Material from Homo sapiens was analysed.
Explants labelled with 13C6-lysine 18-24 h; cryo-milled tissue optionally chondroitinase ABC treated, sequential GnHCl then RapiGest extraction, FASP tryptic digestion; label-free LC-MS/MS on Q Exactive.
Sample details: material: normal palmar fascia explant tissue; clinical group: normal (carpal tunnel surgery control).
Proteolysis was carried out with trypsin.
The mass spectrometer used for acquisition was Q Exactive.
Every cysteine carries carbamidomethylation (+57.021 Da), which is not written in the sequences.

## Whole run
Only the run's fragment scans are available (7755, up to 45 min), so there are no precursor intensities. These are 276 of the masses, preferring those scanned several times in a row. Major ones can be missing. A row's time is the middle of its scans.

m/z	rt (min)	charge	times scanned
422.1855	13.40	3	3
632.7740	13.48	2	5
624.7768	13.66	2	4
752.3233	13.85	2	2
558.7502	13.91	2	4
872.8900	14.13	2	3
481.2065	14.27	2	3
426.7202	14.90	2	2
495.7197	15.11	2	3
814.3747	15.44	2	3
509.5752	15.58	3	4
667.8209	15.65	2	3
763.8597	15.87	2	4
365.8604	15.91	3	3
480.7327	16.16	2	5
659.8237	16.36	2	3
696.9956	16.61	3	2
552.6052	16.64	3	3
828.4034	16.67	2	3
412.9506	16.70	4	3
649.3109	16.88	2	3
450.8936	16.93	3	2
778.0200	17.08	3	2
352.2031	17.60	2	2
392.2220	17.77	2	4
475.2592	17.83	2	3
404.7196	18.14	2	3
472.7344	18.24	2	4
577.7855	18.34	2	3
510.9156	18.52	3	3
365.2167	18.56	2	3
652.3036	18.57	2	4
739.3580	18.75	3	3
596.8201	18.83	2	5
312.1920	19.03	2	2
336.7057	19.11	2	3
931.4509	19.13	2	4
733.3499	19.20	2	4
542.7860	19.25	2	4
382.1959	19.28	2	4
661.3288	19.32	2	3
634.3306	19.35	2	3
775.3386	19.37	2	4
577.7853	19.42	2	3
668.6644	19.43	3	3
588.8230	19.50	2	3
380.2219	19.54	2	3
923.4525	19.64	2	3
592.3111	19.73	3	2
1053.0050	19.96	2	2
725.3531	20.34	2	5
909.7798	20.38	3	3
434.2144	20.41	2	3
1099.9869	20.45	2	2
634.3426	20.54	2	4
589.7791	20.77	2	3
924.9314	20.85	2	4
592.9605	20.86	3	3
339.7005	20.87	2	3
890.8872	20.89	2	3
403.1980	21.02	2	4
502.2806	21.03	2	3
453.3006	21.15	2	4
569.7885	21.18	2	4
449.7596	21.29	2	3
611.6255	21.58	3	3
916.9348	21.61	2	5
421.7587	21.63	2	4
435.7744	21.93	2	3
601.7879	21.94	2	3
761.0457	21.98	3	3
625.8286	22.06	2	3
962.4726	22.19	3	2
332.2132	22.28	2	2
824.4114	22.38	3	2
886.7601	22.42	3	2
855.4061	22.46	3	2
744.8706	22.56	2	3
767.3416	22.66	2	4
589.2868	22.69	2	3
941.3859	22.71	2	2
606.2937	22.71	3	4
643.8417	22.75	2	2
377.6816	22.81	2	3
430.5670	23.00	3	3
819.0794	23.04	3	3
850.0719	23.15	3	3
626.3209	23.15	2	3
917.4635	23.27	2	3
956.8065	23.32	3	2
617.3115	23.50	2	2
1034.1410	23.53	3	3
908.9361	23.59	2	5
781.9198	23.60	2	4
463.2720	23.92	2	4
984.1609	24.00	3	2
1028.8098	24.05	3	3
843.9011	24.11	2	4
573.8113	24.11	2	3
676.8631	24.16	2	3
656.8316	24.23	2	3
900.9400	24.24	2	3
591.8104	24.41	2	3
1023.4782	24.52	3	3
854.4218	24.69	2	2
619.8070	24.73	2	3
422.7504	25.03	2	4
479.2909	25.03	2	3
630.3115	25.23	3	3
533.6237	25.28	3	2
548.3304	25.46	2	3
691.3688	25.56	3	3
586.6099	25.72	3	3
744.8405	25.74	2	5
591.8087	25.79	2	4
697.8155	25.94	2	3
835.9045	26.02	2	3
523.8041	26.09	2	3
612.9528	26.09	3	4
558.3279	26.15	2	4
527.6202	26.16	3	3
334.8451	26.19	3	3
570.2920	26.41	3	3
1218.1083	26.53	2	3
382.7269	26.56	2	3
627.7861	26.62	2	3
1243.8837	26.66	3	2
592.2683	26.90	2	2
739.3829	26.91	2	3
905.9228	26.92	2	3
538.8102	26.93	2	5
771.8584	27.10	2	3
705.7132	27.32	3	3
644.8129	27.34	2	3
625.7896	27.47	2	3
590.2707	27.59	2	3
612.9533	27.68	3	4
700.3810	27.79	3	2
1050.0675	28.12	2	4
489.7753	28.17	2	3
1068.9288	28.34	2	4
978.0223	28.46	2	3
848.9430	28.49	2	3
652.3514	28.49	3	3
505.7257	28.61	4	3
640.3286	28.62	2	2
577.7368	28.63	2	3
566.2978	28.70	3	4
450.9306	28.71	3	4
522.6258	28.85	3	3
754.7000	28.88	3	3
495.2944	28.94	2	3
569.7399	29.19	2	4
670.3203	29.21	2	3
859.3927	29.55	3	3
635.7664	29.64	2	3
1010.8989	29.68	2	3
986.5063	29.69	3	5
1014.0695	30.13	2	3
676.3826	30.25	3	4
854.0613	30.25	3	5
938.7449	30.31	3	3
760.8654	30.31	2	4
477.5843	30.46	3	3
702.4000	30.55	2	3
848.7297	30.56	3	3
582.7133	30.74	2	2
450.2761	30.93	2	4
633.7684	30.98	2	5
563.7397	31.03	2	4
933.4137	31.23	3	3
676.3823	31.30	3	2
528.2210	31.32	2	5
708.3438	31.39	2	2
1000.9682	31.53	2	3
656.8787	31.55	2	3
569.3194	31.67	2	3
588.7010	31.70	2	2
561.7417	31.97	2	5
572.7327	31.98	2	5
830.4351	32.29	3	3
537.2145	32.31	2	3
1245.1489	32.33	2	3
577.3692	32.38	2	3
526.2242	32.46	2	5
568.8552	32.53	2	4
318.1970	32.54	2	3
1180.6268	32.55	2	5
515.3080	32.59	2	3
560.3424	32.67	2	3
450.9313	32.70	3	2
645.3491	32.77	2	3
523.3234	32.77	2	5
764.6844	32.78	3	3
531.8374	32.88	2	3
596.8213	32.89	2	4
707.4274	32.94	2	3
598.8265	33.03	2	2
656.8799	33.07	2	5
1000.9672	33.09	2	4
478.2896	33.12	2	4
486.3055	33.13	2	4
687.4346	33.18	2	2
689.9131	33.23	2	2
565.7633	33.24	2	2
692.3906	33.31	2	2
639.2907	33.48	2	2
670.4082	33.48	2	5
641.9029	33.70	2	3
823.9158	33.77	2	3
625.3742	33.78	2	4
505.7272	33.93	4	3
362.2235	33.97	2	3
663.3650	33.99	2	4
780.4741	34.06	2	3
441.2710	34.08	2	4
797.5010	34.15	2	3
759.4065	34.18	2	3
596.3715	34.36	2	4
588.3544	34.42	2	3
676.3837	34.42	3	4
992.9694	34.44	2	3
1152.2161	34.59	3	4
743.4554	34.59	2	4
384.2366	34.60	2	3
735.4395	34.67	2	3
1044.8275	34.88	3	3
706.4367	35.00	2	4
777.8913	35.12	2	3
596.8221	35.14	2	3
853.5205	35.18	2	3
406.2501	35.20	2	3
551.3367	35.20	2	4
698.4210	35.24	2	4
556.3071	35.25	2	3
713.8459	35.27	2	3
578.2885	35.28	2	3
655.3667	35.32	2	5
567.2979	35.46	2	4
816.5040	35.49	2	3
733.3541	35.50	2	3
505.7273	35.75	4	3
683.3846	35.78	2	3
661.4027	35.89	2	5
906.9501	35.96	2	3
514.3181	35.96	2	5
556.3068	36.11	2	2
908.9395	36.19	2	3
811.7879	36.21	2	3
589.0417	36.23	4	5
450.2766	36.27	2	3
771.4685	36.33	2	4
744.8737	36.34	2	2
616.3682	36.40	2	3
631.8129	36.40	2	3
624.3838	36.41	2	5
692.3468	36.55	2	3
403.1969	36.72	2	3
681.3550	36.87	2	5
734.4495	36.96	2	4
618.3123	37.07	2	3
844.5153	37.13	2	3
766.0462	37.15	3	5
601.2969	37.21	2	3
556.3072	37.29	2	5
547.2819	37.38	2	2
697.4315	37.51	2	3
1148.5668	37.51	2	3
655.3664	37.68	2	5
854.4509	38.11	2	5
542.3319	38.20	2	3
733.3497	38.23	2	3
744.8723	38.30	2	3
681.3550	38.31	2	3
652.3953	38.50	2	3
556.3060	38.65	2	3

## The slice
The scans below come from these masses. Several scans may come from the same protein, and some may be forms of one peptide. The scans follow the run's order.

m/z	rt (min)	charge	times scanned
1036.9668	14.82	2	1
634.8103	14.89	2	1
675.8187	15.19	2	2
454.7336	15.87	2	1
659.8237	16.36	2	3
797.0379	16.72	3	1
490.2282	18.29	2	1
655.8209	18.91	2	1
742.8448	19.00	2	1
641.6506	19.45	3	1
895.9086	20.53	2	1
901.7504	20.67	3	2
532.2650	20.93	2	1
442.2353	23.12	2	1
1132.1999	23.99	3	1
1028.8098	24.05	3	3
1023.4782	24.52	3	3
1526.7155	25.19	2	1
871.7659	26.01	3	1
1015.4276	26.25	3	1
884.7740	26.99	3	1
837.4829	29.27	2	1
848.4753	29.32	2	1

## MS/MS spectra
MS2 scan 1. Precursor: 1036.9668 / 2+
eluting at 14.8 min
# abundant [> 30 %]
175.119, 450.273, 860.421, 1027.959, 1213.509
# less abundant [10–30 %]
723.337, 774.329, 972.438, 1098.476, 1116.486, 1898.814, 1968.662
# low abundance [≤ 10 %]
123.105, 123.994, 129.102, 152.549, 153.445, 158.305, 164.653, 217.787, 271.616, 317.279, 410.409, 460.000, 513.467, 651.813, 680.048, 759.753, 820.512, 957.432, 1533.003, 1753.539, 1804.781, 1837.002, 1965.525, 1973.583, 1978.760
Rank 1: EGAP(+15.99)GAEGSP(+15.99)GRDGSP(+15.99)GAKGDR
Probability correct: 35%
Competing matches: anything else - 65%
Protein: Collagen alpha-1(I) chain (COL1A1, P02452), if the peptide is right
Fragment annotation:
175.119  y1
723.337  y15++
860.421  y9
957.432  y10-H2O
972.438  y21++
1027.959  precursor-H2O++
1098.476  b12
1213.509  b13
1898.814  b21

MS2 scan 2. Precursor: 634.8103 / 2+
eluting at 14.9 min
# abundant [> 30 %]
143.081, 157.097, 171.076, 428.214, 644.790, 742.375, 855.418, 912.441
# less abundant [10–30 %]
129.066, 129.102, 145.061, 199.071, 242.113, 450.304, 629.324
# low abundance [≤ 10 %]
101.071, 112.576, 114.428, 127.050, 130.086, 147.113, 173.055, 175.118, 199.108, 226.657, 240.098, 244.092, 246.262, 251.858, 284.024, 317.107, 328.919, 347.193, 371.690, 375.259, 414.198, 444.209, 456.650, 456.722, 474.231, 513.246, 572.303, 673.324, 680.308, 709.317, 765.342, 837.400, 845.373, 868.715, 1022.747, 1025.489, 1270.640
Rank 1: VGSP(+15.99)GP(+15.99)P(+15.99)GPQAEK
Probability correct: 90%
Protein: Collagen alpha-1(XVI) chain (COL16A1, Q07092)
Fragment annotation:
101.071  imm(Q)
127.050  int GS-H2O
129.102  a2
130.086  y1-NH3
143.081  int P(+15.99)G-CO
145.061  int GS
147.113  y1
157.097  b2
171.076  int P(+15.99)G
347.193  y3
371.690  y7++
414.198  b5
428.214  y8++
456.722  y9++
513.246  y10++
572.303  y5
629.324  y6
742.375  y7
837.400  y8-H2O
855.418  y8
912.441  y9
1025.489  y10

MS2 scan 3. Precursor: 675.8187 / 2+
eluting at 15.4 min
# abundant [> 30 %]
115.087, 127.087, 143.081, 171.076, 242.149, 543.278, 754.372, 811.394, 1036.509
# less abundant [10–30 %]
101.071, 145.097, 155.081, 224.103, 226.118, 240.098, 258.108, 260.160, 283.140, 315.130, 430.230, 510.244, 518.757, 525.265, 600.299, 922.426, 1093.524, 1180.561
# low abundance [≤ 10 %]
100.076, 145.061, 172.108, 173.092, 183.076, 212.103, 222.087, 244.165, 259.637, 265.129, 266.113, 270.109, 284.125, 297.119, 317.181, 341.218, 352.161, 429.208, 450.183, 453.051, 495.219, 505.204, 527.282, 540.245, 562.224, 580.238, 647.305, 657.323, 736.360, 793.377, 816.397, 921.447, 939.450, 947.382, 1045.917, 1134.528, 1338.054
Rank 1: GP(+15.99)SGPQGPGGP(+15.99)P(+15.99)GP(+15.99)K
Probability correct: 75%
Competing matches: anything else - 25%
Protein: Collagen alpha-1(I) chain (COL1A1, P02452), if the peptide is right
Fragment annotation:
101.071  imm(Q)
127.087  int GP-CO
143.081  a2
145.061  int SG
155.081  int GP
171.076  b2
212.103  int GPG
226.118  int PQ
240.098  b3-H2O
242.149  y2-H2O
258.108  b3
260.160  y2
283.140  int GPQ
284.125  int GP(+15.99)P(+15.99)
297.119  b4-H2O
315.130  b4
317.181  y3
430.230  y4
495.219  int PGGP(+15.99)P(+15.99)G
510.244  y11-NH3++
518.757  y11++
540.245  b6
543.278  y5
580.238  b7-NH3
600.299  y6
647.305  y14++
657.323  y7
754.372  y8
811.394  y9
922.426  y10-NH3
939.450  y10
1036.509  y11
1093.524  y12
1180.561  y13

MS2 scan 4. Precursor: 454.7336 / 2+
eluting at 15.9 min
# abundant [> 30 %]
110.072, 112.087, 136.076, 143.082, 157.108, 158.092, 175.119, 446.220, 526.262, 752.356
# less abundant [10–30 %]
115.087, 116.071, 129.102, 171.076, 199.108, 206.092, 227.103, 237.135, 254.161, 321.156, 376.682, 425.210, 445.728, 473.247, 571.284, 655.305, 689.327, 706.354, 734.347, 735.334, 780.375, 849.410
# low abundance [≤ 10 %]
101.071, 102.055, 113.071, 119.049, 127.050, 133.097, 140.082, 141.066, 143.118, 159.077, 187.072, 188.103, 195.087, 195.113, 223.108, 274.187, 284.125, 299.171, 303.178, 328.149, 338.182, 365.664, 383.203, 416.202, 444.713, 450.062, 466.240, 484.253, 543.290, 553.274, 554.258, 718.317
Rank 1: RPETSYR
Probability correct: 99%
Protein: Tenascin (TNC, P24821)
Fragment annotation:
102.055  imm(E)
112.087  imm(R-NH3)
136.076  imm(Y)
157.108  y1-H2O
158.092  y1-NH3
175.119  y1
199.108  int PE-CO
227.103  int PE
237.135  b2-NH3
254.161  b2
321.156  y2-NH3
328.149  int PET
338.182  y2
376.682  y6++
383.203  b3
425.210  y3
445.728  precursor-H2O++
446.220  precursor-NH3++
466.240  b4-H2O
484.253  b4
526.262  y4
543.290  a5
553.274  b5-H2O
554.258  b5-NH3
571.284  b5
655.305  y5
706.354  a6
734.347  b6
735.334  y6-NH3
752.356  y6

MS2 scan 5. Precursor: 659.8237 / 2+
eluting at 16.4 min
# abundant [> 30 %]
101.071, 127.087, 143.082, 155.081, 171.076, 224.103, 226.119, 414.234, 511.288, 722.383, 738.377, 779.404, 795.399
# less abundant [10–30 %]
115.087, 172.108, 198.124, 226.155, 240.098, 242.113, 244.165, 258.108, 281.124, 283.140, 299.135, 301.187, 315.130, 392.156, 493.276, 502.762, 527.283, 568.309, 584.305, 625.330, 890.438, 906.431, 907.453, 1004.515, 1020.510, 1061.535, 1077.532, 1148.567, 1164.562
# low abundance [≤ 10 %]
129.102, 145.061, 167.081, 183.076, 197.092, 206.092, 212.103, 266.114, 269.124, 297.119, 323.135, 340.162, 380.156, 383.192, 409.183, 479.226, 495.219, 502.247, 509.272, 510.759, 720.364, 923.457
Rank 1: GPSGPQGP(+15.99)GGPP(+15.99)GPK
Probability correct: 75%
Competing matches: anything else - 25%
Protein: Collagen alpha-1(I) chain (COL1A1, P02452), if the peptide is right
Fragment annotation:
101.071  imm(Q)
127.087  a2
129.102  y1-H2O
143.082  int GP(+15.99)-CO
145.061  int SG
155.081  b2
171.076  int GP(+15.99)
198.124  int PQ-CO
212.103  int GGP
224.103  b3-H2O
226.119  int PQ
226.155  y2-H2O
242.113  b3
244.165  y2
281.124  b4-H2O
283.140  int GPQ
299.135  b4
301.187  y3
340.162  int GPQG
414.234  y4
495.219  int P(+15.99)GGPP(+15.99)G
502.247  y11-NH3++
510.759  y11++
511.288  y5
568.309  y6
625.330  y7
738.377  y8
795.399  y9
906.431  y10-NH3
923.457  y10
1020.510  y11
1077.532  y12
1164.562  y13

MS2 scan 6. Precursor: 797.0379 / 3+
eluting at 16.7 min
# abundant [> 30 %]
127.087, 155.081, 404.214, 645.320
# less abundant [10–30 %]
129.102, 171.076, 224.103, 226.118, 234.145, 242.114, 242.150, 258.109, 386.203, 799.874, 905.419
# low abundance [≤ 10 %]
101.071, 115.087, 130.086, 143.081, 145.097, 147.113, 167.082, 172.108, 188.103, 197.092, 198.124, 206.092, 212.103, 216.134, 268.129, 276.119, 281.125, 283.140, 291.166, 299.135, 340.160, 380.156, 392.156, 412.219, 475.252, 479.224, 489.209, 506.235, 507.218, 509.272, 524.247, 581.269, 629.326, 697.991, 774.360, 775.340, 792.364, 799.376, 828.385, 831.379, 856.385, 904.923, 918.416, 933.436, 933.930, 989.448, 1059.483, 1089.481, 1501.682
Rank 1: GPSGPQGPGGPP(+15.99)GP(+15.99)KGNSGEP(+15.99)GAP(+15.99)GSK
Probability correct: 50%
Competing matches: GPSGPQGPGGP(+15.99)P(+15.99)GPKGNSGEP(+15.99)GAP(+15.99)GSK - 20%; anything else - 30%
Protein: Collagen alpha-1(I) chain (COL1A1, P02452), if the peptide is right
Fragment annotation (top candidate):
101.071  imm(Q)
127.087  a2
129.102  y1-H2O
130.086  y1-NH3
143.081  int P(+15.99)G-CO
147.113  y1
155.081  b2
171.076  int P(+15.99)G
198.124  int PQ-CO
212.103  int GPG
216.134  y2-H2O
224.103  b3-H2O
226.118  int PQ
234.145  y2
242.114  b3
242.150  int P(+15.99)K
258.109  int P(+15.99)GS
268.129  int GPP(+15.99)
281.125  b4-H2O
283.140  int GPQ
291.166  y3
299.135  b4
340.160  int GPQG
386.203  y4-H2O
404.214  y4
412.219  int P(+15.99)GP(+15.99)K
475.252  y5
479.224  int PGGPP(+15.99)G
506.235  b6-H2O
507.218  b6-NH3
509.272  int PP(+15.99)GP(+15.99)K
524.247  b6
581.269  b7
645.320  y7
774.360  y8
775.340  b10-NH3
792.364  b10
799.376  y17++
799.874  y17++ isotope
831.379  y9
904.923  y20++
918.416  y10
933.436  y21++
933.930  y21++ isotope
1059.483  b13
1089.481  y12

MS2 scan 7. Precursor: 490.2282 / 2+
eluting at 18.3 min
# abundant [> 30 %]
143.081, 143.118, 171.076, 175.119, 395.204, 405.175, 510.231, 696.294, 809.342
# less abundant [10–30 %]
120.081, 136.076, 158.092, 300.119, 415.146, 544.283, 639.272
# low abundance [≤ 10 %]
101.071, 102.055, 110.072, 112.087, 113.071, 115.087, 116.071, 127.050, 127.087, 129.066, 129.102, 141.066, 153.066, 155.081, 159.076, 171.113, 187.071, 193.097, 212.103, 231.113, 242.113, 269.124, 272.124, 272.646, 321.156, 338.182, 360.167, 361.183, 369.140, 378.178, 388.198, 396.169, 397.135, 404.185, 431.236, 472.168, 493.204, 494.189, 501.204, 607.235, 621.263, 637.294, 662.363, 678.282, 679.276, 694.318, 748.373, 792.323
Rank 1: GIP(+15.99)GEDGYR
Probability correct: 90%
Protein: Collagen alpha-3(VI) chain (COL6A3, P12111)
Fragment annotation:
102.055  imm(E)
112.087  imm(R-NH3)
136.076  imm(Y)
143.081  int P(+15.99)G-CO
143.118  a2
158.092  y1-NH3
159.076  int GE-CO
171.076  int P(+15.99)G
171.113  b2
175.119  y1
187.071  int GE
300.119  int P(+15.99)GE
321.156  y2-NH3
338.182  y2
378.178  y3-NH3
395.204  y3
396.169  y7-H2O++
405.175  y7++
415.146  int P(+15.99)GED
472.168  int P(+15.99)GEDG
493.204  y4-NH3
510.231  y4
621.263  y5-H2O
639.272  y5
678.282  y6-H2O
696.294  y6
792.323  y7-NH3
809.342  y7

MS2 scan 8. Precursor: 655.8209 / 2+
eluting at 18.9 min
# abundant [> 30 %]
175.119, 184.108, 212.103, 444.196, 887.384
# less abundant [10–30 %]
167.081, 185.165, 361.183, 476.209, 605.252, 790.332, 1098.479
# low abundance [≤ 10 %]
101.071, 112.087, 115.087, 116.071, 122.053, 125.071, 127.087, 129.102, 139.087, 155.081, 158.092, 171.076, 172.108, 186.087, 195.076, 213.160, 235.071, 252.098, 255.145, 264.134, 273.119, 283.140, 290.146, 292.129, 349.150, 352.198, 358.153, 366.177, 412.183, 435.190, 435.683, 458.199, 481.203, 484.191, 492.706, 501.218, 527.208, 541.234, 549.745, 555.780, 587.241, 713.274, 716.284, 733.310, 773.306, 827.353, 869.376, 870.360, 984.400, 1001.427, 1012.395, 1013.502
Rank 1: LVPNPGQEDADR
Probability correct: 99%
Protein: Cartilage oligomeric matrix protein (COMP, P49747)
Fragment annotation:
101.071  imm(Q)
112.087  imm(R-NH3)
127.087  int PG-CO
155.081  int PG
158.092  y1-NH3
175.119  y1
184.108  int PN-CO
185.165  a2
186.087  int GQ
212.103  int PN
213.160  b2
273.119  y2-NH3
283.140  int PGQ
290.146  y2
358.153  y6-H2O++
361.183  y3
366.177  int PNPG
412.183  int PGQE
435.190  y8-H2O++
435.683  y8-NH3++
444.196  y8++
458.199  y4-H2O
476.209  y4
492.706  y9-NH3++
501.218  y9++
527.208  int PGQED
541.234  y10-NH3++
549.745  y10++
587.241  y5-H2O
605.252  y5
716.284  y6-NH3
733.310  y6
773.306  y7-NH3
790.332  y7
869.376  y8-H2O
870.360  y8-NH3
887.384  y8
984.400  y9-NH3
1001.427  y9
1098.479  y10

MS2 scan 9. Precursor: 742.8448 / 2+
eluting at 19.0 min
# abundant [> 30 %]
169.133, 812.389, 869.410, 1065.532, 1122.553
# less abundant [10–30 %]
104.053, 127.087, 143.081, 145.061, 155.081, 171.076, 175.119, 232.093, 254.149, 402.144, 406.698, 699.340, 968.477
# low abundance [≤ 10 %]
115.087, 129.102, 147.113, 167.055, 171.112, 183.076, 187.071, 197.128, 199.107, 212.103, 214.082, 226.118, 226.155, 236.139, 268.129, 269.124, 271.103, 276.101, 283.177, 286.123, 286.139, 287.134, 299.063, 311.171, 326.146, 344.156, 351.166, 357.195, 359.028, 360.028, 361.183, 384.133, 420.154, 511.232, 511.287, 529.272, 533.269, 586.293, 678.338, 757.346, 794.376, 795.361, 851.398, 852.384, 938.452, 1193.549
Rank 1: SGSMGPVGP(+15.99)P(+15.99)GPAGER
Probability correct: 90%
Protein: Collagen alpha-1(XVI) chain (COL16A1, Q07092)
Fragment annotation:
104.053  imm(M)
127.087  int GP-CO
143.081  int GP(+15.99)-CO
145.061  b2
155.081  int GP
169.133  int PV-CO
171.076  int GP(+15.99)
175.119  y1
187.071  int GE
197.128  int PV
214.082  b3-H2O
226.118  int GPA
232.093  b3
254.149  int GPV
268.129  int P(+15.99)GP
276.101  int GSM
286.123  int MGP
287.134  y2-NH3
311.171  int GPVG
344.156  y3-NH3
361.183  y3
402.144  b5-H2O
406.698  y8++
420.154  b5
529.272  y5
533.269  y11++
586.293  y6
699.340  y7
794.376  y8-H2O
795.361  y8-NH3
812.389  y8
851.398  y9-H2O
852.384  y9-NH3
869.410  y9
968.477  y10
1065.532  y11
1122.553  y12

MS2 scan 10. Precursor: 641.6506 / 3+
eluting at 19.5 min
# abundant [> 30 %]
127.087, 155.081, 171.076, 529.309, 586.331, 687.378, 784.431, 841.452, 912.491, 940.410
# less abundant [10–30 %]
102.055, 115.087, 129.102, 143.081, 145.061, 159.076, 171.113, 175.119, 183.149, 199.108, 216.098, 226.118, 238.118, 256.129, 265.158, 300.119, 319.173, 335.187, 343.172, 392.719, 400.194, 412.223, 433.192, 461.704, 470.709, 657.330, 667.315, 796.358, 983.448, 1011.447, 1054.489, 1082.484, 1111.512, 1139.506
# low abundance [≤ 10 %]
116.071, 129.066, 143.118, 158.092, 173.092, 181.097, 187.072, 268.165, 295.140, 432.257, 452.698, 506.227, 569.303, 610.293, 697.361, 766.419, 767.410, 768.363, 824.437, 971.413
Rank 1: none found

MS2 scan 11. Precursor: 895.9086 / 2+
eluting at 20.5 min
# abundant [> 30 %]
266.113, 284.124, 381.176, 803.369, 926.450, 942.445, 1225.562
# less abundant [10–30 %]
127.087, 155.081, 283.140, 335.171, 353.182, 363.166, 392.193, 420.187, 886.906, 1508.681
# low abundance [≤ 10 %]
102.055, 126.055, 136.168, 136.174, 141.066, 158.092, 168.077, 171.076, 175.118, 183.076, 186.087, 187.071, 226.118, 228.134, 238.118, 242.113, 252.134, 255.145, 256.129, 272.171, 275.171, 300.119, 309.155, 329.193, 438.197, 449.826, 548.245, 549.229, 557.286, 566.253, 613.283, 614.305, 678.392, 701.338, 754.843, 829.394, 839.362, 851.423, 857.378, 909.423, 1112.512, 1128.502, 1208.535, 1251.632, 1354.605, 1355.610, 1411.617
Rank 1: QGPPGEP(+15.99)GEPGASGPMGPR
Probability correct: 90%
Competing matches: QGPPGEPGEP(+15.99)GASGPMGPR - 10%
Protein: Collagen alpha-1(I) chain (COL1A1, P02452)
Fragment annotation (top candidate):
102.055  imm(E)
127.087  int GP-CO
155.081  int GP
158.092  a2
168.077  b2-H2O
171.076  int P(+15.99)G
175.118  y1
186.087  b2
187.071  int GE
226.118  int PGA
242.113  int SGP
252.134  int GPP
255.145  a3
266.113  b3-NH3
272.171  y2
283.140  b3
284.124  int PGE
300.119  int GEP(+15.99)
309.155  int GPPG
329.193  y3
363.166  b4-NH3
381.176  int PPGE
420.187  b5-NH3
548.245  b6-H2O
549.229  b6-NH3
557.286  y5
566.253  b6
613.283  y13++
614.305  y6
701.338  y7
754.843  y16++
803.369  y17++
829.394  y9
886.906  precursor-H2O++
909.423  y10-NH3
926.450  y10
1112.512  y12
1208.535  y13-NH3
1225.562  y13
1354.605  y14
1355.610  y14 isotope
1411.617  y15
1508.681  y16

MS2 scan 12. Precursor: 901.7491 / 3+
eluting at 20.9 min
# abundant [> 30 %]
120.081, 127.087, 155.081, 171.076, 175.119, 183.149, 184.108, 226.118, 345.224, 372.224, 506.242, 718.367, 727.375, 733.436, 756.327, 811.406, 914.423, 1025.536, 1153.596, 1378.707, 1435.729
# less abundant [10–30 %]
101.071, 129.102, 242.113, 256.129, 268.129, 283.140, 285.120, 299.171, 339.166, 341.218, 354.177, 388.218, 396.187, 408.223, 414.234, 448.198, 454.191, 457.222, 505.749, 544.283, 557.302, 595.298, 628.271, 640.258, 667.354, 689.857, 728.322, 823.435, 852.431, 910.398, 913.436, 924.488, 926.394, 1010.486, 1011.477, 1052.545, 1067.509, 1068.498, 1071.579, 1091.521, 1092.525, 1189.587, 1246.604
Rank 1: GAP(+15.99)GDRGEP(+15.99)GPP(+15.99)GPAGFAGPP(+15.99)GADGQPGAK
Probability correct: 25%
Competing matches: anything else - 75%
Protein: Collagen alpha-1(I) chain (COL1A1, P02452), if the peptide is right
Fragment annotation:
101.071  a2
120.081  imm(F)
129.102  y1-H2O
242.113  b3
372.224  y4
457.222  y10++
505.749  y11++
557.302  y6
756.327  b8
913.436  y10
926.394  b10
1010.486  y11
1067.509  y12

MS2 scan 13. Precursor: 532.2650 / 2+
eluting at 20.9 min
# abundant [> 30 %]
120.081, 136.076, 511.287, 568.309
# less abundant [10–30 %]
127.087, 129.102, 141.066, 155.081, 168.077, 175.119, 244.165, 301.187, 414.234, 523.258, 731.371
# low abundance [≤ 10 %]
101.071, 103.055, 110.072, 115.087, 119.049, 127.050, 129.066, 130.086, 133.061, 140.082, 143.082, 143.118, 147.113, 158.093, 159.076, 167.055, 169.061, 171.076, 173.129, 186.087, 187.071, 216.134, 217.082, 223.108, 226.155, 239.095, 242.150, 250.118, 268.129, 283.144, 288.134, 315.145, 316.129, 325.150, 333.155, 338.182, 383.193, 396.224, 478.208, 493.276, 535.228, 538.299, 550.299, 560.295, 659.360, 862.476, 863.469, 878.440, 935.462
Rank 1: QGFYGPP(+15.99)GPK
Probability correct: 75%
Competing matches: anything else - 25%
Protein: Collagen alpha-1(XVI) chain (COL16A1, Q07092), if the peptide is right
Fragment annotation:
101.071  a1
120.081  imm(F)
127.087  int GP-CO
129.102  y1-H2O
130.086  y1-NH3
136.076  imm(Y)
143.082  int P(+15.99)G-CO
147.113  y1
155.081  int GP
158.093  a2
168.077  b2-H2O
169.061  b2-NH3
171.076  int P(+15.99)G
186.087  b2
226.155  y2-H2O
244.165  y2
268.129  int GPP(+15.99)
301.187  y3
315.145  b3-H2O
316.129  b3-NH3
325.150  int GPP(+15.99)G
333.155  b3
396.224  y4-H2O
414.234  y4
478.208  b4-H2O
511.287  y5
523.258  precursor-H2O++
535.228  b5-H2O
568.309  y6
731.371  y7
878.440  y8
935.462  y9

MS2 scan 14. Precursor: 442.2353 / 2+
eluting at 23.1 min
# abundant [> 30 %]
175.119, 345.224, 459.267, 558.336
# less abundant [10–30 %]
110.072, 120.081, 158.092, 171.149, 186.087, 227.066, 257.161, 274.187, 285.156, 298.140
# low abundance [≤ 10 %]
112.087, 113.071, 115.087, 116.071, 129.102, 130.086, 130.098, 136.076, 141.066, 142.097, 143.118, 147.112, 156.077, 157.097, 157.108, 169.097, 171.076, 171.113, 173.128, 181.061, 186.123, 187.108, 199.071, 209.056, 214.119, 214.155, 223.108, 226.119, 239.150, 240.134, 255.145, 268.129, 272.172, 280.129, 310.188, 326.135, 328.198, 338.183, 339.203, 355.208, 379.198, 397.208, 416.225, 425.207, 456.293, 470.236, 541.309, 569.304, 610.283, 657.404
Rank 1: (-17.03)-QDVVNAVR
Probability correct: 99%
Protein: Collagen alpha-3(VI) chain (COL6A3, P12111)
Fragment annotation:
112.087  imm(R-NH3)
143.118  int AV-CO
157.108  y1-H2O
158.092  y1-NH3
171.113  int AV
175.119  y1
186.087  int NA
186.123  int VN-CO
199.071  a2
209.056  b2-H2O
214.119  int VN
227.066  b2
257.161  y2-NH3
274.187  y2
285.156  int VNA
298.140  a3
326.135  b3
328.198  y3-NH3
345.224  y3
397.208  a4
425.207  b4
459.267  y4
541.309  y5-NH3
558.336  y5
610.283  b6
657.404  y6

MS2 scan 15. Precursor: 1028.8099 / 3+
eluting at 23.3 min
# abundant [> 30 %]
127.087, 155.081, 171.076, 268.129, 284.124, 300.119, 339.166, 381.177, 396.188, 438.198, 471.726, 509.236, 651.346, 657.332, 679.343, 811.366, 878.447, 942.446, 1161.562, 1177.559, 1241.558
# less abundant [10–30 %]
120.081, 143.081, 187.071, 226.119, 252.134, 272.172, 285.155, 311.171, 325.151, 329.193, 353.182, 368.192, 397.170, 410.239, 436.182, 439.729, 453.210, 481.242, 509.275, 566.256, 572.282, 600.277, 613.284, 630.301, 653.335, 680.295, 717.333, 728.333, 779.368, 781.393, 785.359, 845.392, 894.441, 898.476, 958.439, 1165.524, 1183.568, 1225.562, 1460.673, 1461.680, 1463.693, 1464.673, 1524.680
Rank 1: GLP(+15.99)GPP(+15.99)GAP(+15.99)GPQGFQGPP(+15.99)GEPGEPGASGPM(+15.99)GPR
Probability correct: 20%
Competing matches: GLP(+15.99)GPP(+15.99)GAP(+15.99)GPQGFQGPPGEP(+15.99)GEPGASGP(+15.99)MGPR - 10%; GLP(+15.99)GPP(+15.99)GAP(+15.99)GPQGFQGPPGEP(+15.99)GEPGASGPM(+15.99)GPR - 5%; anything else - 65%
Protein: Collagen alpha-1(I) chain (COL1A1, P02452), if the peptide is right
Fragment annotation (top candidate):
120.081  imm(F)
226.119  int PGA
268.129  int P(+15.99)GP
272.172  y2
284.124  int GEP
300.119  int P(+15.99)GE
325.151  int GPP(+15.99)G
329.193  y3
339.166  int PP(+15.99)GA
381.177  int P(+15.99)GPP(+15.99)
396.188  int P(+15.99)GPQ
397.170  int PP(+15.99)GE
438.198  int P(+15.99)GPP(+15.99)G
439.729  y10-CH4SO++
453.210  int P(+15.99)GPQG
471.726  y10++
509.236  int P(+15.99)GPP(+15.99)GA
600.277  int P(+15.99)GPQGF
613.284  y13++
630.301  y6
651.346  a8
653.335  y7-CH4SO
679.343  b8
717.333  y7
779.368  y17-CH4SO++
781.393  y9-CH4SO
811.366  y17++
845.392  y9
878.447  y10-CH4SO
942.446  y10
1161.562  y13-CH4SO
1225.562  y13
1460.673  y16-CH4SO
1461.680  y16-CH4SO isotope
1463.693  b16
1524.680  y16

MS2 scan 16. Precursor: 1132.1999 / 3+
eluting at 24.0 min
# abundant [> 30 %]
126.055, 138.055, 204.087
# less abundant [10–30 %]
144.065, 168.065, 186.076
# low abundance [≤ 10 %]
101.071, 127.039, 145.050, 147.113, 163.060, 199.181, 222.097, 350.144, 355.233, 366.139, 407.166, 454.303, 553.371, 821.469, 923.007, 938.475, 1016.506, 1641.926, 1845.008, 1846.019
Rank 1: LLQVVYLHSNNITK, glycosylated (about 1753 Da of glycan, composition uncertain)
Probability correct: 90%
Protein: Biglycan (BGN, P21810)
Fragment annotation:
101.071  imm(Q)
138.055  HexNAc fragment
144.065  HexNAc fragment
147.113  y1
168.065  HexNAc-2H2O
186.076  HexNAc-H2O
199.181  a2
204.087  HexNAc
355.233  b3
366.139  HexHexNAc
454.303  b4
553.371  b5
821.469  Y0++
923.007  Y1++
1641.926  Y0
1845.008  Y1
1846.019  Y1 isotope

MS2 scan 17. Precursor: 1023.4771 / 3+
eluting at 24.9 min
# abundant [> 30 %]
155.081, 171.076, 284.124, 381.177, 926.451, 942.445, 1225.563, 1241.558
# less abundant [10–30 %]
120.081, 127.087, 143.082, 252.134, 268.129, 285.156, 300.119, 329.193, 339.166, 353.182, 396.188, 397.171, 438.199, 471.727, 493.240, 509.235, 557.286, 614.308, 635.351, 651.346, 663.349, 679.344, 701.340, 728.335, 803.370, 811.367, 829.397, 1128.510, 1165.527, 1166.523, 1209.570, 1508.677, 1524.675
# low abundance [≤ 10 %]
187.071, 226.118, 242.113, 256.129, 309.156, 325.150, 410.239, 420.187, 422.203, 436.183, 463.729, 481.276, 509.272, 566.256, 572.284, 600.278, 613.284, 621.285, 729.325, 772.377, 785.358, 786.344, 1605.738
Rank 1: no peptide assigned

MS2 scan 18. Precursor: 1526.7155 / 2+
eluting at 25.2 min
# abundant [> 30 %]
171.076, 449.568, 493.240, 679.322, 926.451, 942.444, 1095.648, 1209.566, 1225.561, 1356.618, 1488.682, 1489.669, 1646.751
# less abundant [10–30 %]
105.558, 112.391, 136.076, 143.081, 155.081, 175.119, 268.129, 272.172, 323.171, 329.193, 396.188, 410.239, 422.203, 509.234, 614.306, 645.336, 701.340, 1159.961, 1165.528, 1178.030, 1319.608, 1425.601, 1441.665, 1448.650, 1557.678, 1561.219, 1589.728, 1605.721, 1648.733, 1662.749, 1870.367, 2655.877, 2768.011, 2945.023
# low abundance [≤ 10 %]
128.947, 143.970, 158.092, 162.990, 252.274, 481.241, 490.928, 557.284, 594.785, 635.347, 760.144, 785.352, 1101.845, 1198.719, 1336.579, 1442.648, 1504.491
Rank 1: GLP(+15.99)GPP(+15.99)GAP(+15.99)GPQGFQGPPGEPGEPGASGPMGPR
Probability correct: 15%
Competing matches: GLP(+15.99)GPP(+15.99)GAPGPQGFQGPPGEPGEP(+15.99)GASGPMGPR - 10%; GLP(+15.99)GPP(+15.99)GAPGPQGFQGPPGEP(+15.99)GEPGASGPMGPR - 5%; GLP(+15.99)GPP(+15.99)GAPGPQGFQGPP(+15.99)GEPGEPGASGPMGPR - 5%; anything else - 65%
Protein: Collagen alpha-1(I) chain (COL1A1, P02452), if the peptide is right
Fragment annotation (top candidate):
158.092  y1-NH3
175.119  y1
268.129  int P(+15.99)GP
272.172  y2
323.171  b4-H2O
329.193  y3
396.188  int P(+15.99)GPQ
509.234  int P(+15.99)GPP(+15.99)GA
557.284  y5
614.306  y6
701.340  y7
926.451  y10
1209.566  y13
1356.618  y29++
1441.665  y31++
1489.669  y32-NH3++
1589.728  y17
1646.751  y18

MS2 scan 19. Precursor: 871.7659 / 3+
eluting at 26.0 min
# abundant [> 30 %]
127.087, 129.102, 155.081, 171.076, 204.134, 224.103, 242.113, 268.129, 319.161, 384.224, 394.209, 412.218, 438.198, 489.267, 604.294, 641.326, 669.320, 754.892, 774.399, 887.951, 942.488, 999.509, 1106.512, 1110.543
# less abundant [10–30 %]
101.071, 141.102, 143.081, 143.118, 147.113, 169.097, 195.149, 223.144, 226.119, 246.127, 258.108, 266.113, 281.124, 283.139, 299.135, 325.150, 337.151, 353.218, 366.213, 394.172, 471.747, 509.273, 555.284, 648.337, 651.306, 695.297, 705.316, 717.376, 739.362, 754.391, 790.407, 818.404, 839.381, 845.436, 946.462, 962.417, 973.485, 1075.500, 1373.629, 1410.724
Rank 1: GPSGLP(+15.99)GSP(+15.99)GPP(+15.99)GPP(+15.99)GIQGPAGLDGLDGK
Probability correct: 70%
Competing matches: anything else - 30%
Protein: Collagen alpha-1(XVI) chain (COL16A1, Q07092), if the peptide is right
Fragment annotation:
101.071  imm(Q)
127.087  a2
129.102  y1-H2O
141.102  int PA-CO
143.081  int P(+15.99)G-CO
147.113  y1
155.081  b2
169.097  int PA
171.076  int P(+15.99)G
204.134  y2
224.103  b3-H2O
226.119  int GPA
242.113  b3
258.108  int P(+15.99)GS
268.129  int P(+15.99)GP
281.124  b4-H2O
283.139  int QGP
299.135  b4
319.161  y3
325.150  int GPP(+15.99)G
384.224  a5
394.209  b5-H2O
412.218  b5
438.198  int P(+15.99)GPP(+15.99)G
471.747  y10++
489.267  y5
509.273  int PP(+15.99)GIQ
555.284  y12-H2O++
604.294  y6
641.326  a8
651.306  b8-H2O
669.320  b8
717.376  y7
754.391  y16++
754.892  y16++ isotope
774.399  y8
839.381  b10
845.436  y9
887.951  y19++
942.488  y10
999.509  y11
1106.512  b13
1110.543  y12-NH3
1373.629  b16
1410.724  y15

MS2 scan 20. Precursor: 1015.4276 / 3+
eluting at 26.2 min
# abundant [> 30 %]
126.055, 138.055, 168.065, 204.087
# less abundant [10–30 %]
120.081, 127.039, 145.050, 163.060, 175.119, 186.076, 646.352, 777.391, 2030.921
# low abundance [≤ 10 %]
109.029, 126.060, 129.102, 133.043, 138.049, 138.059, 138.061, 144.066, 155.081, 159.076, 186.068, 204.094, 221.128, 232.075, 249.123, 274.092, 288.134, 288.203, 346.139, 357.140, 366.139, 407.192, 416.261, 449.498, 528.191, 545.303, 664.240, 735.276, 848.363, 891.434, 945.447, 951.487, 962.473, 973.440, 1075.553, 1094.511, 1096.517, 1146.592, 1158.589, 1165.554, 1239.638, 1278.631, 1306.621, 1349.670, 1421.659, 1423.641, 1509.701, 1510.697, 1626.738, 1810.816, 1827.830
Rank 1: GTFTDCALAN(+1216.42)MTEQIR
Probability correct: 90%
Protein: Collagen alpha-2(VI) chain (COL6A2, P12110)
Fragment annotation:
120.081  imm(F)
133.043  imm(C(cam))
138.055  HexNAc fragment
144.066  HexNAc fragment
159.076  b2
168.065  HexNAc-2H2O
175.119  y1
186.076  HexNAc-H2O
204.087  HexNAc
221.128  int TF-CO
232.075  int CA
249.123  int TF
288.134  b3-H2O
288.203  y2
366.139  HexHexNAc
407.192  b4
416.261  y3
528.191  Hex2HexNAc
545.303  y4
646.352  y5
664.240  b6-H2O
735.276  b7-H2O
777.391  y6
848.363  b8-H2O
891.434  y7
945.447  y8-NH3
962.473  y8
1075.553  y9
1146.592  y10
1306.621  y11
1421.659  y12
1827.830  Y0
2030.921  Y1

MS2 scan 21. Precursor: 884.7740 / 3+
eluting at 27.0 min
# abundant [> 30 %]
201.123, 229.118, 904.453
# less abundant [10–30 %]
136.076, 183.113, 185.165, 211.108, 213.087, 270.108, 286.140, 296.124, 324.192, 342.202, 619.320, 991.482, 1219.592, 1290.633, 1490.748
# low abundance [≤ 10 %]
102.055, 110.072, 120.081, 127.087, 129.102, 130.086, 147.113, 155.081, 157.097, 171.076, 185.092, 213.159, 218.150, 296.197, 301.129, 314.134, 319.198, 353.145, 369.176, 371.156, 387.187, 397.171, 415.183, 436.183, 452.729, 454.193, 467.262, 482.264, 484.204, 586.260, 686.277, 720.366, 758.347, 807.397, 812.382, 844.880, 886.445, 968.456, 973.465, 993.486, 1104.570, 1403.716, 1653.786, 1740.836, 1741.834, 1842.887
Rank 1: EVIVGPDTTSYSLADLSPSTHYTAK
Probability correct: 99%
Protein: Tenascin (TNC, P24821)
Fragment annotation:
102.055  a1
110.072  imm(H)
127.087  int GP-CO
129.102  y1-H2O
130.086  y1-NH3
136.076  imm(Y)
147.113  y1
155.081  int GP
157.097  int VG
185.092  int SP
185.165  int VI-CO
201.123  a2
211.108  b2-H2O
213.087  int PD
213.159  int VI
218.150  y2
229.118  b2
270.108  int GPD
286.140  int PST
296.124  int PDT-H2O
301.129  int HY
314.134  int PDT
319.198  y3
324.192  b3-H2O
342.202  b3
369.176  int VGPD
371.156  int GPDT
387.187  int SLAD
415.183  int PDTT
452.729  y8++
482.264  y4
586.260  int PSTHY
619.320  y5
720.366  y6
807.397  y7
886.445  y8-H2O
904.453  y8
973.465  y9-H2O
991.482  y9
1104.570  y10
1219.592  y11
1290.633  y12
1403.716  y13
1490.748  y14
1740.836  y16
1741.834  y16 isotope

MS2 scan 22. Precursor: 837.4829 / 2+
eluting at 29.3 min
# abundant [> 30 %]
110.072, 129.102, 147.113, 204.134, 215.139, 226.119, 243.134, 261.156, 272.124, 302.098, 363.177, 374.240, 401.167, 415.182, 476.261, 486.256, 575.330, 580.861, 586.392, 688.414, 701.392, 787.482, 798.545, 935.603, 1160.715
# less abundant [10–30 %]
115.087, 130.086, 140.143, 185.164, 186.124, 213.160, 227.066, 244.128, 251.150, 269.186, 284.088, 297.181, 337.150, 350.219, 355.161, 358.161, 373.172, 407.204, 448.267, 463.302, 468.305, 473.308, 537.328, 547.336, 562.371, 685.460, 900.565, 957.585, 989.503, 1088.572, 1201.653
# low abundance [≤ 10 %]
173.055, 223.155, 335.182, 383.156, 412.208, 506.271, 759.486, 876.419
Rank 1: IEDGVPQHLVLVLGGK
Probability correct: 99%
Protein: Collagen alpha-3(VI) chain (COL6A3, P12111)
Fragment annotation:
110.072  imm(H)
129.102  y1-H2O
130.086  y1-NH3
147.113  y1
173.055  int DG
185.164  int LV-CO
186.124  y2-H2O
204.134  y2
213.160  int LV
215.139  a2
223.155  int HL-CO
226.119  int PQ
243.134  b2
244.128  y3-NH3
251.150  int HL
261.156  y3
272.124  int DGV
284.088  int EDG-H2O
302.098  int EDG
350.219  int HLV
358.161  b3
363.177  int PQH
374.240  y4
401.167  int EDGV
415.182  b4
463.302  int HLVL
468.305  y9++
473.308  y5
476.261  int PQHL
486.256  b9-H2O++
575.330  int PQHLV
580.861  y11++
586.392  y6
685.460  y7
688.414  int PQHLVL
798.545  y8
876.419  b8
935.603  y9
989.503  b9
1088.572  b10
1160.715  y11
1201.653  b11

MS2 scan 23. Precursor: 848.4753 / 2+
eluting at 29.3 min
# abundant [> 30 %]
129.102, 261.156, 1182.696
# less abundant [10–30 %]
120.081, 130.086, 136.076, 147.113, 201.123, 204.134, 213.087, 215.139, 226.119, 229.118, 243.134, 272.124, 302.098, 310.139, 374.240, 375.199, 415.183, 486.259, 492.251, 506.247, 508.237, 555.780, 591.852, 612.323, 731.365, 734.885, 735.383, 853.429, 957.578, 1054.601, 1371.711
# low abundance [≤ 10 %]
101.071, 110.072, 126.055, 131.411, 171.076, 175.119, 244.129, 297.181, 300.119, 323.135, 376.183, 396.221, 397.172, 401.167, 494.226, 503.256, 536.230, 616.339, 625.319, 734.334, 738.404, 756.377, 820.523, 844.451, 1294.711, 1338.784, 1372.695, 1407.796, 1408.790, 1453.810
Rank 1: no confident match

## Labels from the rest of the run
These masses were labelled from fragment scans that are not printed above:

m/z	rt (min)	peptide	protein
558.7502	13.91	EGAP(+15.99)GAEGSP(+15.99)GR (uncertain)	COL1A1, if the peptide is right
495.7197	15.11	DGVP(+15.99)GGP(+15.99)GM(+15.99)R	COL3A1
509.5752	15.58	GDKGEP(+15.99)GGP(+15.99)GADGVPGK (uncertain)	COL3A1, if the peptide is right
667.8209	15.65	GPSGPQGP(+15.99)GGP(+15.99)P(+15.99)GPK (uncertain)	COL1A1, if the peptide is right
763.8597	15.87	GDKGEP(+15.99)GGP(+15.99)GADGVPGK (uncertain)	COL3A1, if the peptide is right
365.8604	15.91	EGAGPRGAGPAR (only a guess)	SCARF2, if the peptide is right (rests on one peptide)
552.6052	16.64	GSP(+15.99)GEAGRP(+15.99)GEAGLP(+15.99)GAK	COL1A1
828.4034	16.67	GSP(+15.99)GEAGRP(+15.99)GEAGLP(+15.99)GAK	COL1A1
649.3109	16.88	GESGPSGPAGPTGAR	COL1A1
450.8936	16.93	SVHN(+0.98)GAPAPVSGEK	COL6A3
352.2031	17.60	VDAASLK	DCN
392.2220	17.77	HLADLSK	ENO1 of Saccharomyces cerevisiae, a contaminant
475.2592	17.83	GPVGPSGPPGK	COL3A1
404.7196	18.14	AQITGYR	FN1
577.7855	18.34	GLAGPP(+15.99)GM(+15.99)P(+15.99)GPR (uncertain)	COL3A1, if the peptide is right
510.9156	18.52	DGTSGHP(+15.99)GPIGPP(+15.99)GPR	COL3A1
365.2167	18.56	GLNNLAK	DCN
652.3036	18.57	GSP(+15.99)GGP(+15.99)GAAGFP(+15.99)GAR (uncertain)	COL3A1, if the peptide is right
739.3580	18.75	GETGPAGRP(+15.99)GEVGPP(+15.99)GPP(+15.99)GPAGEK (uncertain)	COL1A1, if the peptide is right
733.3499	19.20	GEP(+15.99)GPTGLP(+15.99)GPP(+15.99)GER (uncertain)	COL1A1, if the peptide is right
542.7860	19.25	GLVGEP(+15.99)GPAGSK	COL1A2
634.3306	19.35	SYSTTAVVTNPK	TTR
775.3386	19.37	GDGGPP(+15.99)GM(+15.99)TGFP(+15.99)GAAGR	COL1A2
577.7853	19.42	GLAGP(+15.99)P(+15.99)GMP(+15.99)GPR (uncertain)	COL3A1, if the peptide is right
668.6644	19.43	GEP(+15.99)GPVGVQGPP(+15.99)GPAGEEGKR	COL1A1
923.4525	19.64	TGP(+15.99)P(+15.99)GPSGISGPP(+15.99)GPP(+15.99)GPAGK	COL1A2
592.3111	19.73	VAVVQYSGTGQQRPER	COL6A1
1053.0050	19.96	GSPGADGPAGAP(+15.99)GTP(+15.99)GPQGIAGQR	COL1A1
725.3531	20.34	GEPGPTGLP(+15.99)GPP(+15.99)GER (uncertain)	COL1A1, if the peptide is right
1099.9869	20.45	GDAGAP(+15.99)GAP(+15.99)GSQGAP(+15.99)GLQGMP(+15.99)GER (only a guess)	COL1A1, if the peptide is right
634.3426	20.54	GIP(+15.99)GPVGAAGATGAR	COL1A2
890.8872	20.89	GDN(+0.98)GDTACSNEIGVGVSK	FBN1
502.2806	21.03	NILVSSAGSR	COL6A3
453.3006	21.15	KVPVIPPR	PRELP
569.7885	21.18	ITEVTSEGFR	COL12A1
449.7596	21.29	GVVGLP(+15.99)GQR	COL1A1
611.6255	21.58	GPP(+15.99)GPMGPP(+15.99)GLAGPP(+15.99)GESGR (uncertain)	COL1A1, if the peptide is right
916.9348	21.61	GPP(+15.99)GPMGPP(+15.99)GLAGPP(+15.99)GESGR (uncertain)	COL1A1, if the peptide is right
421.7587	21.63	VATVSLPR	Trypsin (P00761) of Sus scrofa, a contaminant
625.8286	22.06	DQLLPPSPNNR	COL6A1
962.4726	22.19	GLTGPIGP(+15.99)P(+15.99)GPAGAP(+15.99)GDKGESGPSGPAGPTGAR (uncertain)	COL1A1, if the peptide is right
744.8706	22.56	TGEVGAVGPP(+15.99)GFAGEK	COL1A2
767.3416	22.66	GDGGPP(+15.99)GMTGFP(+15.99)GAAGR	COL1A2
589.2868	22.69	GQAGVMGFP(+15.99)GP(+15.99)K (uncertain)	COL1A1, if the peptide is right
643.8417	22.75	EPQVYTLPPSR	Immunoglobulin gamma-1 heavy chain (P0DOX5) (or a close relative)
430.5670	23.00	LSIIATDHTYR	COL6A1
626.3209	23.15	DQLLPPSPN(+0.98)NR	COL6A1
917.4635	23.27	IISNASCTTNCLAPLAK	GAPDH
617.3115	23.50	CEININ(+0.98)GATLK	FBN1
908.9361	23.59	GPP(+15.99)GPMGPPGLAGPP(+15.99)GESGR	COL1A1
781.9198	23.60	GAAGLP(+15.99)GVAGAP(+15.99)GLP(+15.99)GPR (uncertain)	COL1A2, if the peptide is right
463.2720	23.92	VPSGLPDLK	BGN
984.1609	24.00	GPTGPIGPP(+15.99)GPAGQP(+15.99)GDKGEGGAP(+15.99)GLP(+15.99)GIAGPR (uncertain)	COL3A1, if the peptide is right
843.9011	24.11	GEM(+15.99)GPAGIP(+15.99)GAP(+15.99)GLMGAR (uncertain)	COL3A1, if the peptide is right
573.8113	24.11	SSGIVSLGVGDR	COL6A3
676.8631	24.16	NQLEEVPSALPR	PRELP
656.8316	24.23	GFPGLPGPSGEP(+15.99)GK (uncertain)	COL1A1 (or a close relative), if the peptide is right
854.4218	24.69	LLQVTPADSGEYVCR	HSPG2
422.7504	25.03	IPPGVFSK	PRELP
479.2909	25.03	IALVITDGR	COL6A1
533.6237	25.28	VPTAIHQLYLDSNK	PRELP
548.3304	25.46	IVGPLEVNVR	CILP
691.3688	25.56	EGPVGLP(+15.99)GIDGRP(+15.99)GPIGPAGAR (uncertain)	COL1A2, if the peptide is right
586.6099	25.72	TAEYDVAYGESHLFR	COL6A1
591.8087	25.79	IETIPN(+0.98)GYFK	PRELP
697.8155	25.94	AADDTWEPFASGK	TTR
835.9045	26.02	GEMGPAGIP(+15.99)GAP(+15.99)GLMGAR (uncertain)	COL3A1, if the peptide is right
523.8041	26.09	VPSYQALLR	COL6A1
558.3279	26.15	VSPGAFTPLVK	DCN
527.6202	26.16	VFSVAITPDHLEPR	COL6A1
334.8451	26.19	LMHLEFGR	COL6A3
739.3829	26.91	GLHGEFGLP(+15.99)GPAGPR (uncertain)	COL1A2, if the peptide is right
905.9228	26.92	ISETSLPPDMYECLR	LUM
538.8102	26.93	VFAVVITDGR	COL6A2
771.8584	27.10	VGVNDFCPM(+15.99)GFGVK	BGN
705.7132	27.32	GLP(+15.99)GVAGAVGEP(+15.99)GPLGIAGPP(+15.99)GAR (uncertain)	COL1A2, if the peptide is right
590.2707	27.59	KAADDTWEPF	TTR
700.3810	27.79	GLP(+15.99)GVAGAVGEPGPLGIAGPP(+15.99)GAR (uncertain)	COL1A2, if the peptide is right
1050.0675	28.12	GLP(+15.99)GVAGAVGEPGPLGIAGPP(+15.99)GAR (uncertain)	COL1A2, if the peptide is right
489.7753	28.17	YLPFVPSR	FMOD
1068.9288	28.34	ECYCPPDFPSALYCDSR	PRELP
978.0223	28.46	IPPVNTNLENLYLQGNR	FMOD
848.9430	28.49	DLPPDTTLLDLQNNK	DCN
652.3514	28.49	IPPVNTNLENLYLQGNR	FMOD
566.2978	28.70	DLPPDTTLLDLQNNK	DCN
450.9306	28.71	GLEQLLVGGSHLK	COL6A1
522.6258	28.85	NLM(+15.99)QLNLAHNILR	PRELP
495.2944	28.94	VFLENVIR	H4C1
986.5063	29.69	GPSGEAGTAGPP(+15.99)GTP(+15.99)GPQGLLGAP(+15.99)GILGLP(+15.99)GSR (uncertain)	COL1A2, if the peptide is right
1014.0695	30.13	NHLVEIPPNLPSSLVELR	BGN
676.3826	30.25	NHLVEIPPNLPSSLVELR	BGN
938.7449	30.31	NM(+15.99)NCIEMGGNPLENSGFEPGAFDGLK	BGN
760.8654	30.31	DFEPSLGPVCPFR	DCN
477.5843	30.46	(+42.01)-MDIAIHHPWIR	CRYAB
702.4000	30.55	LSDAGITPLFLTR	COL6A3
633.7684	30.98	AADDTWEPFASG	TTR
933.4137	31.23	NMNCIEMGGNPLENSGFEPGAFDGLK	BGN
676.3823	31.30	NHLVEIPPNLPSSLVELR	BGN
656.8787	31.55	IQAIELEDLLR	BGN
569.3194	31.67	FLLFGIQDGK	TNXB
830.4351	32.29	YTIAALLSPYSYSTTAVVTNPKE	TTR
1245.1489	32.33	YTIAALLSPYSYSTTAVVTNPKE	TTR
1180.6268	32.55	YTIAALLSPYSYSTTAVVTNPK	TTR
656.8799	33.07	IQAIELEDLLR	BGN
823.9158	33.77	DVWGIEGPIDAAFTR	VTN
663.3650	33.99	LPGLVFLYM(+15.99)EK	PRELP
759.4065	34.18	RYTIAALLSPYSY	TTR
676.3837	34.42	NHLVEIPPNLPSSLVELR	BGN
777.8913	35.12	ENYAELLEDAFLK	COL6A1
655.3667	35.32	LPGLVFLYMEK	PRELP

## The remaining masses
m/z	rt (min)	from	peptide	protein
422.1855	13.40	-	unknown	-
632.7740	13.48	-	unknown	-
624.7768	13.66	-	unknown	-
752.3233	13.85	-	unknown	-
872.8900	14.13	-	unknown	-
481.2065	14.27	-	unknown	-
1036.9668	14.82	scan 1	EGAP(+15.99)GAEGSP(+15.99)GRDGSP(+15.99)GAKGDR (only a guess)	COL1A1, if the peptide is right
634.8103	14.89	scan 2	VGSP(+15.99)GP(+15.99)P(+15.99)GPQAEK	COL16A1
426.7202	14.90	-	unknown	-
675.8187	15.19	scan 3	GP(+15.99)SGPQGPGGP(+15.99)P(+15.99)GP(+15.99)K (uncertain)	COL1A1, if the peptide is right
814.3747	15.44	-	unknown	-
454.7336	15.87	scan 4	RPETSYR	TNC
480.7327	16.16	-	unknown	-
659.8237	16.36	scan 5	GPSGPQGP(+15.99)GGPP(+15.99)GPK (uncertain)	COL1A1, if the peptide is right
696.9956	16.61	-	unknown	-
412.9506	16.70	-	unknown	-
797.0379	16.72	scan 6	GPSGPQGPGGPP(+15.99)GP(+15.99)KGNSGEP(+15.99)GAP(+15.99)GSK (uncertain)	COL1A1, if the peptide is right
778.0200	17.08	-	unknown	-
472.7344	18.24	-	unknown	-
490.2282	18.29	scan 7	GIP(+15.99)GEDGYR	COL6A3
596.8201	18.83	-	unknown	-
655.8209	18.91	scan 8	LVPNPGQEDADR	COMP
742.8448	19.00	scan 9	SGSMGPVGP(+15.99)P(+15.99)GPAGER	COL16A1
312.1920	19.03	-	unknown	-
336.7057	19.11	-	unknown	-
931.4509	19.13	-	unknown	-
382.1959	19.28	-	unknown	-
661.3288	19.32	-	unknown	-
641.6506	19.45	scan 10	unknown	-
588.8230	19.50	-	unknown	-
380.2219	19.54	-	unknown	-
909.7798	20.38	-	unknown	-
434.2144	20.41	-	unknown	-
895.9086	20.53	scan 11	QGPPGEP(+15.99)GEPGASGPMGPR (site uncertain)	COL1A1
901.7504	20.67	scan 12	GAP(+15.99)GDRGEP(+15.99)GPP(+15.99)GPAGFAGPP(+15.99)GADGQPGAK (only a guess)	COL1A1, if the peptide is right
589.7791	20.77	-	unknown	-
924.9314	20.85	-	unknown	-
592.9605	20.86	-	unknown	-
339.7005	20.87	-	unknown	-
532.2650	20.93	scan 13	QGFYGPP(+15.99)GPK (uncertain)	COL16A1, if the peptide is right
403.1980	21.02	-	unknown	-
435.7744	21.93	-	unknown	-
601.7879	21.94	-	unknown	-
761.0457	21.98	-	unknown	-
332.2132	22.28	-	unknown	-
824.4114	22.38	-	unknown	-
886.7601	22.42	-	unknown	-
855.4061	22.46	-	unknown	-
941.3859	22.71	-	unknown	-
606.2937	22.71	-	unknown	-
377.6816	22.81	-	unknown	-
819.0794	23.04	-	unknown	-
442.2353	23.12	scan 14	(-17.03)-QDVVNAVR	COL6A3
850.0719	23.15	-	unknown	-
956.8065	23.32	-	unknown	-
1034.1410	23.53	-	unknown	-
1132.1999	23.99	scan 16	LLQVVYLHSNNITK with an N-glycan of about 1753 Da, composition not settled	BGN
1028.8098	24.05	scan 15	GLP(+15.99)GPP(+15.99)GAP(+15.99)GPQGFQGPP(+15.99)GEPGEPGASGPM(+15.99)GPR (only a guess)	COL1A1, if the peptide is right
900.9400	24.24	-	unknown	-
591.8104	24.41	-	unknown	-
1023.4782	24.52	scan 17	unknown	-
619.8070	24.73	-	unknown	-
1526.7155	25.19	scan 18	GLP(+15.99)GPP(+15.99)GAP(+15.99)GPQGFQGPPGEPGEPGASGPMGPR (only a guess)	COL1A1, if the peptide is right
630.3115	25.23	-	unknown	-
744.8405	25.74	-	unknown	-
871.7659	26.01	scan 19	GPSGLP(+15.99)GSP(+15.99)GPP(+15.99)GPP(+15.99)GIQGPAGLDGLDGK (uncertain)	COL16A1, if the peptide is right
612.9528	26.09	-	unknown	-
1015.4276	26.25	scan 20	GTFTDCALAN(+1216.42)MTEQIR	COL6A2
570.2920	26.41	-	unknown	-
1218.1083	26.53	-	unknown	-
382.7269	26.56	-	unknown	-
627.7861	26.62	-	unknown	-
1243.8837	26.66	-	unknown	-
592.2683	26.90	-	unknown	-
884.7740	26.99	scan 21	EVIVGPDTTSYSLADLSPSTHYTAK	TNC
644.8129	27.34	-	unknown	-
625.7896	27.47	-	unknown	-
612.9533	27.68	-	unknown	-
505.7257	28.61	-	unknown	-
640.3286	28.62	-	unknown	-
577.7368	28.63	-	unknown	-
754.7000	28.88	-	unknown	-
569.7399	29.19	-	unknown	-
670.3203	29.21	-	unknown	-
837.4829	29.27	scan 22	IEDGVPQHLVLVLGGK	COL6A3
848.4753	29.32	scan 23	unknown	-
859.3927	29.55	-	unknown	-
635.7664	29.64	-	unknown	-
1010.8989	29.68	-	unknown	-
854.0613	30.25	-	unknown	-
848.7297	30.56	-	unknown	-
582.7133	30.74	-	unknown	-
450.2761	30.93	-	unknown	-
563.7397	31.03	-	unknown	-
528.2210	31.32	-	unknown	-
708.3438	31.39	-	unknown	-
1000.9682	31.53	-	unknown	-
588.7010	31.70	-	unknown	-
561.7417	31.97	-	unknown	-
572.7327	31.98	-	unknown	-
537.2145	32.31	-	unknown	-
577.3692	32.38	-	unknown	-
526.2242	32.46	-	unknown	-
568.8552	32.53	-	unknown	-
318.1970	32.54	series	likely a PEG-type polymer or detergent, one of a series 44.026 Da apart in neutral mass	-
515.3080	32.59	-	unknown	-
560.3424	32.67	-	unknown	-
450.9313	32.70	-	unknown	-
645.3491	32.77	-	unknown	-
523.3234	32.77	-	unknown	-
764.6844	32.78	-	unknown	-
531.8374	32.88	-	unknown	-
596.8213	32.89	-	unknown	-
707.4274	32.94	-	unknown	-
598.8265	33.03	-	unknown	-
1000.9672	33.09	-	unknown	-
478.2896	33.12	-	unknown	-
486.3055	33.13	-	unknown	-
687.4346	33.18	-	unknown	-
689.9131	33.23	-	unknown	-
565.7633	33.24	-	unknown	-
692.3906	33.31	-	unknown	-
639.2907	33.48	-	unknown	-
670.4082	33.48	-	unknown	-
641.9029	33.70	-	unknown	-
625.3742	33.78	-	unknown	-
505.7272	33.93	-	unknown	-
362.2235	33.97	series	likely a PEG-type polymer or detergent, one of a series 44.026 Da apart in neutral mass	-
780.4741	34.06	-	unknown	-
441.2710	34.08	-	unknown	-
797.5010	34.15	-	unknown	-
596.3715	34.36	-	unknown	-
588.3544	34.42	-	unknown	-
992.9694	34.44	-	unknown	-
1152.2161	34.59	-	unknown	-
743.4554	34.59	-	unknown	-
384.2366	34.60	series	likely a PEG-type polymer or detergent, one of a series 44.026 Da apart in neutral mass	-
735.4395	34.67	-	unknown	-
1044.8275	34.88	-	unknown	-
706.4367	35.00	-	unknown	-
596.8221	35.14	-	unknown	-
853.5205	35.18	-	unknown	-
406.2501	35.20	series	likely a PEG-type polymer or detergent, one of a series 44.026 Da apart in neutral mass	-
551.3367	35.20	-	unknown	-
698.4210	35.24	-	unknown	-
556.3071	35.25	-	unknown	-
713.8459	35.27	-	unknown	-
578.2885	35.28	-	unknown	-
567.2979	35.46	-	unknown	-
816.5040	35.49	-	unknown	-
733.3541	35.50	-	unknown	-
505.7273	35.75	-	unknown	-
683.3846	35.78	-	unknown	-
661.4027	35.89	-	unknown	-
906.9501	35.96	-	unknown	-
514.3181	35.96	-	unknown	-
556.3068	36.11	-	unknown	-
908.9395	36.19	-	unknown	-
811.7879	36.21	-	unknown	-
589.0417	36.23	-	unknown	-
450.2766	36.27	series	likely a PEG-type polymer or detergent, one of a series 44.026 Da apart in neutral mass	-
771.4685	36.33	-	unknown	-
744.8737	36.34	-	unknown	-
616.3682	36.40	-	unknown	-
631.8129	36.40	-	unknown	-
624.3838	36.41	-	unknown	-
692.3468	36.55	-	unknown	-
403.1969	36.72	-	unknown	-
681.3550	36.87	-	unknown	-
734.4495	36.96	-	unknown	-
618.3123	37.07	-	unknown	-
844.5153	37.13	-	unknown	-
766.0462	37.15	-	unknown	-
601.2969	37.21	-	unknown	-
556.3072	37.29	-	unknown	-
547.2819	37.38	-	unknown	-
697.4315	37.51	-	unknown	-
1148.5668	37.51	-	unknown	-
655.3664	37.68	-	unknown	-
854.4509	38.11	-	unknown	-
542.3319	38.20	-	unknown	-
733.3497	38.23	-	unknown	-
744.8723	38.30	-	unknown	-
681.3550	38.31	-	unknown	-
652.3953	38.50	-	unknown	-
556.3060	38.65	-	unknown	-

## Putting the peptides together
- Scans 2 and 9: 2 peptides of Collagen alpha-1(XVI) chain (COL16A1, Q07092). These scans cover residues 1173-1185 and 1394-1409 of its 1604 residues. Scans 13 and 19 may belong here too.
- Scans 4 and 21: 2 peptides of Tenascin (TNC, P24821). These scans cover residues 763-769 and 1930-1954 of its 2201 residues.
- Scans 7, 14 and 22: 3 peptides of Collagen alpha-3(VI) chain (COL6A3, P12111). These scans cover residues 1089-1096, 1536-1551 and 2053-2061 of its 3177 residues.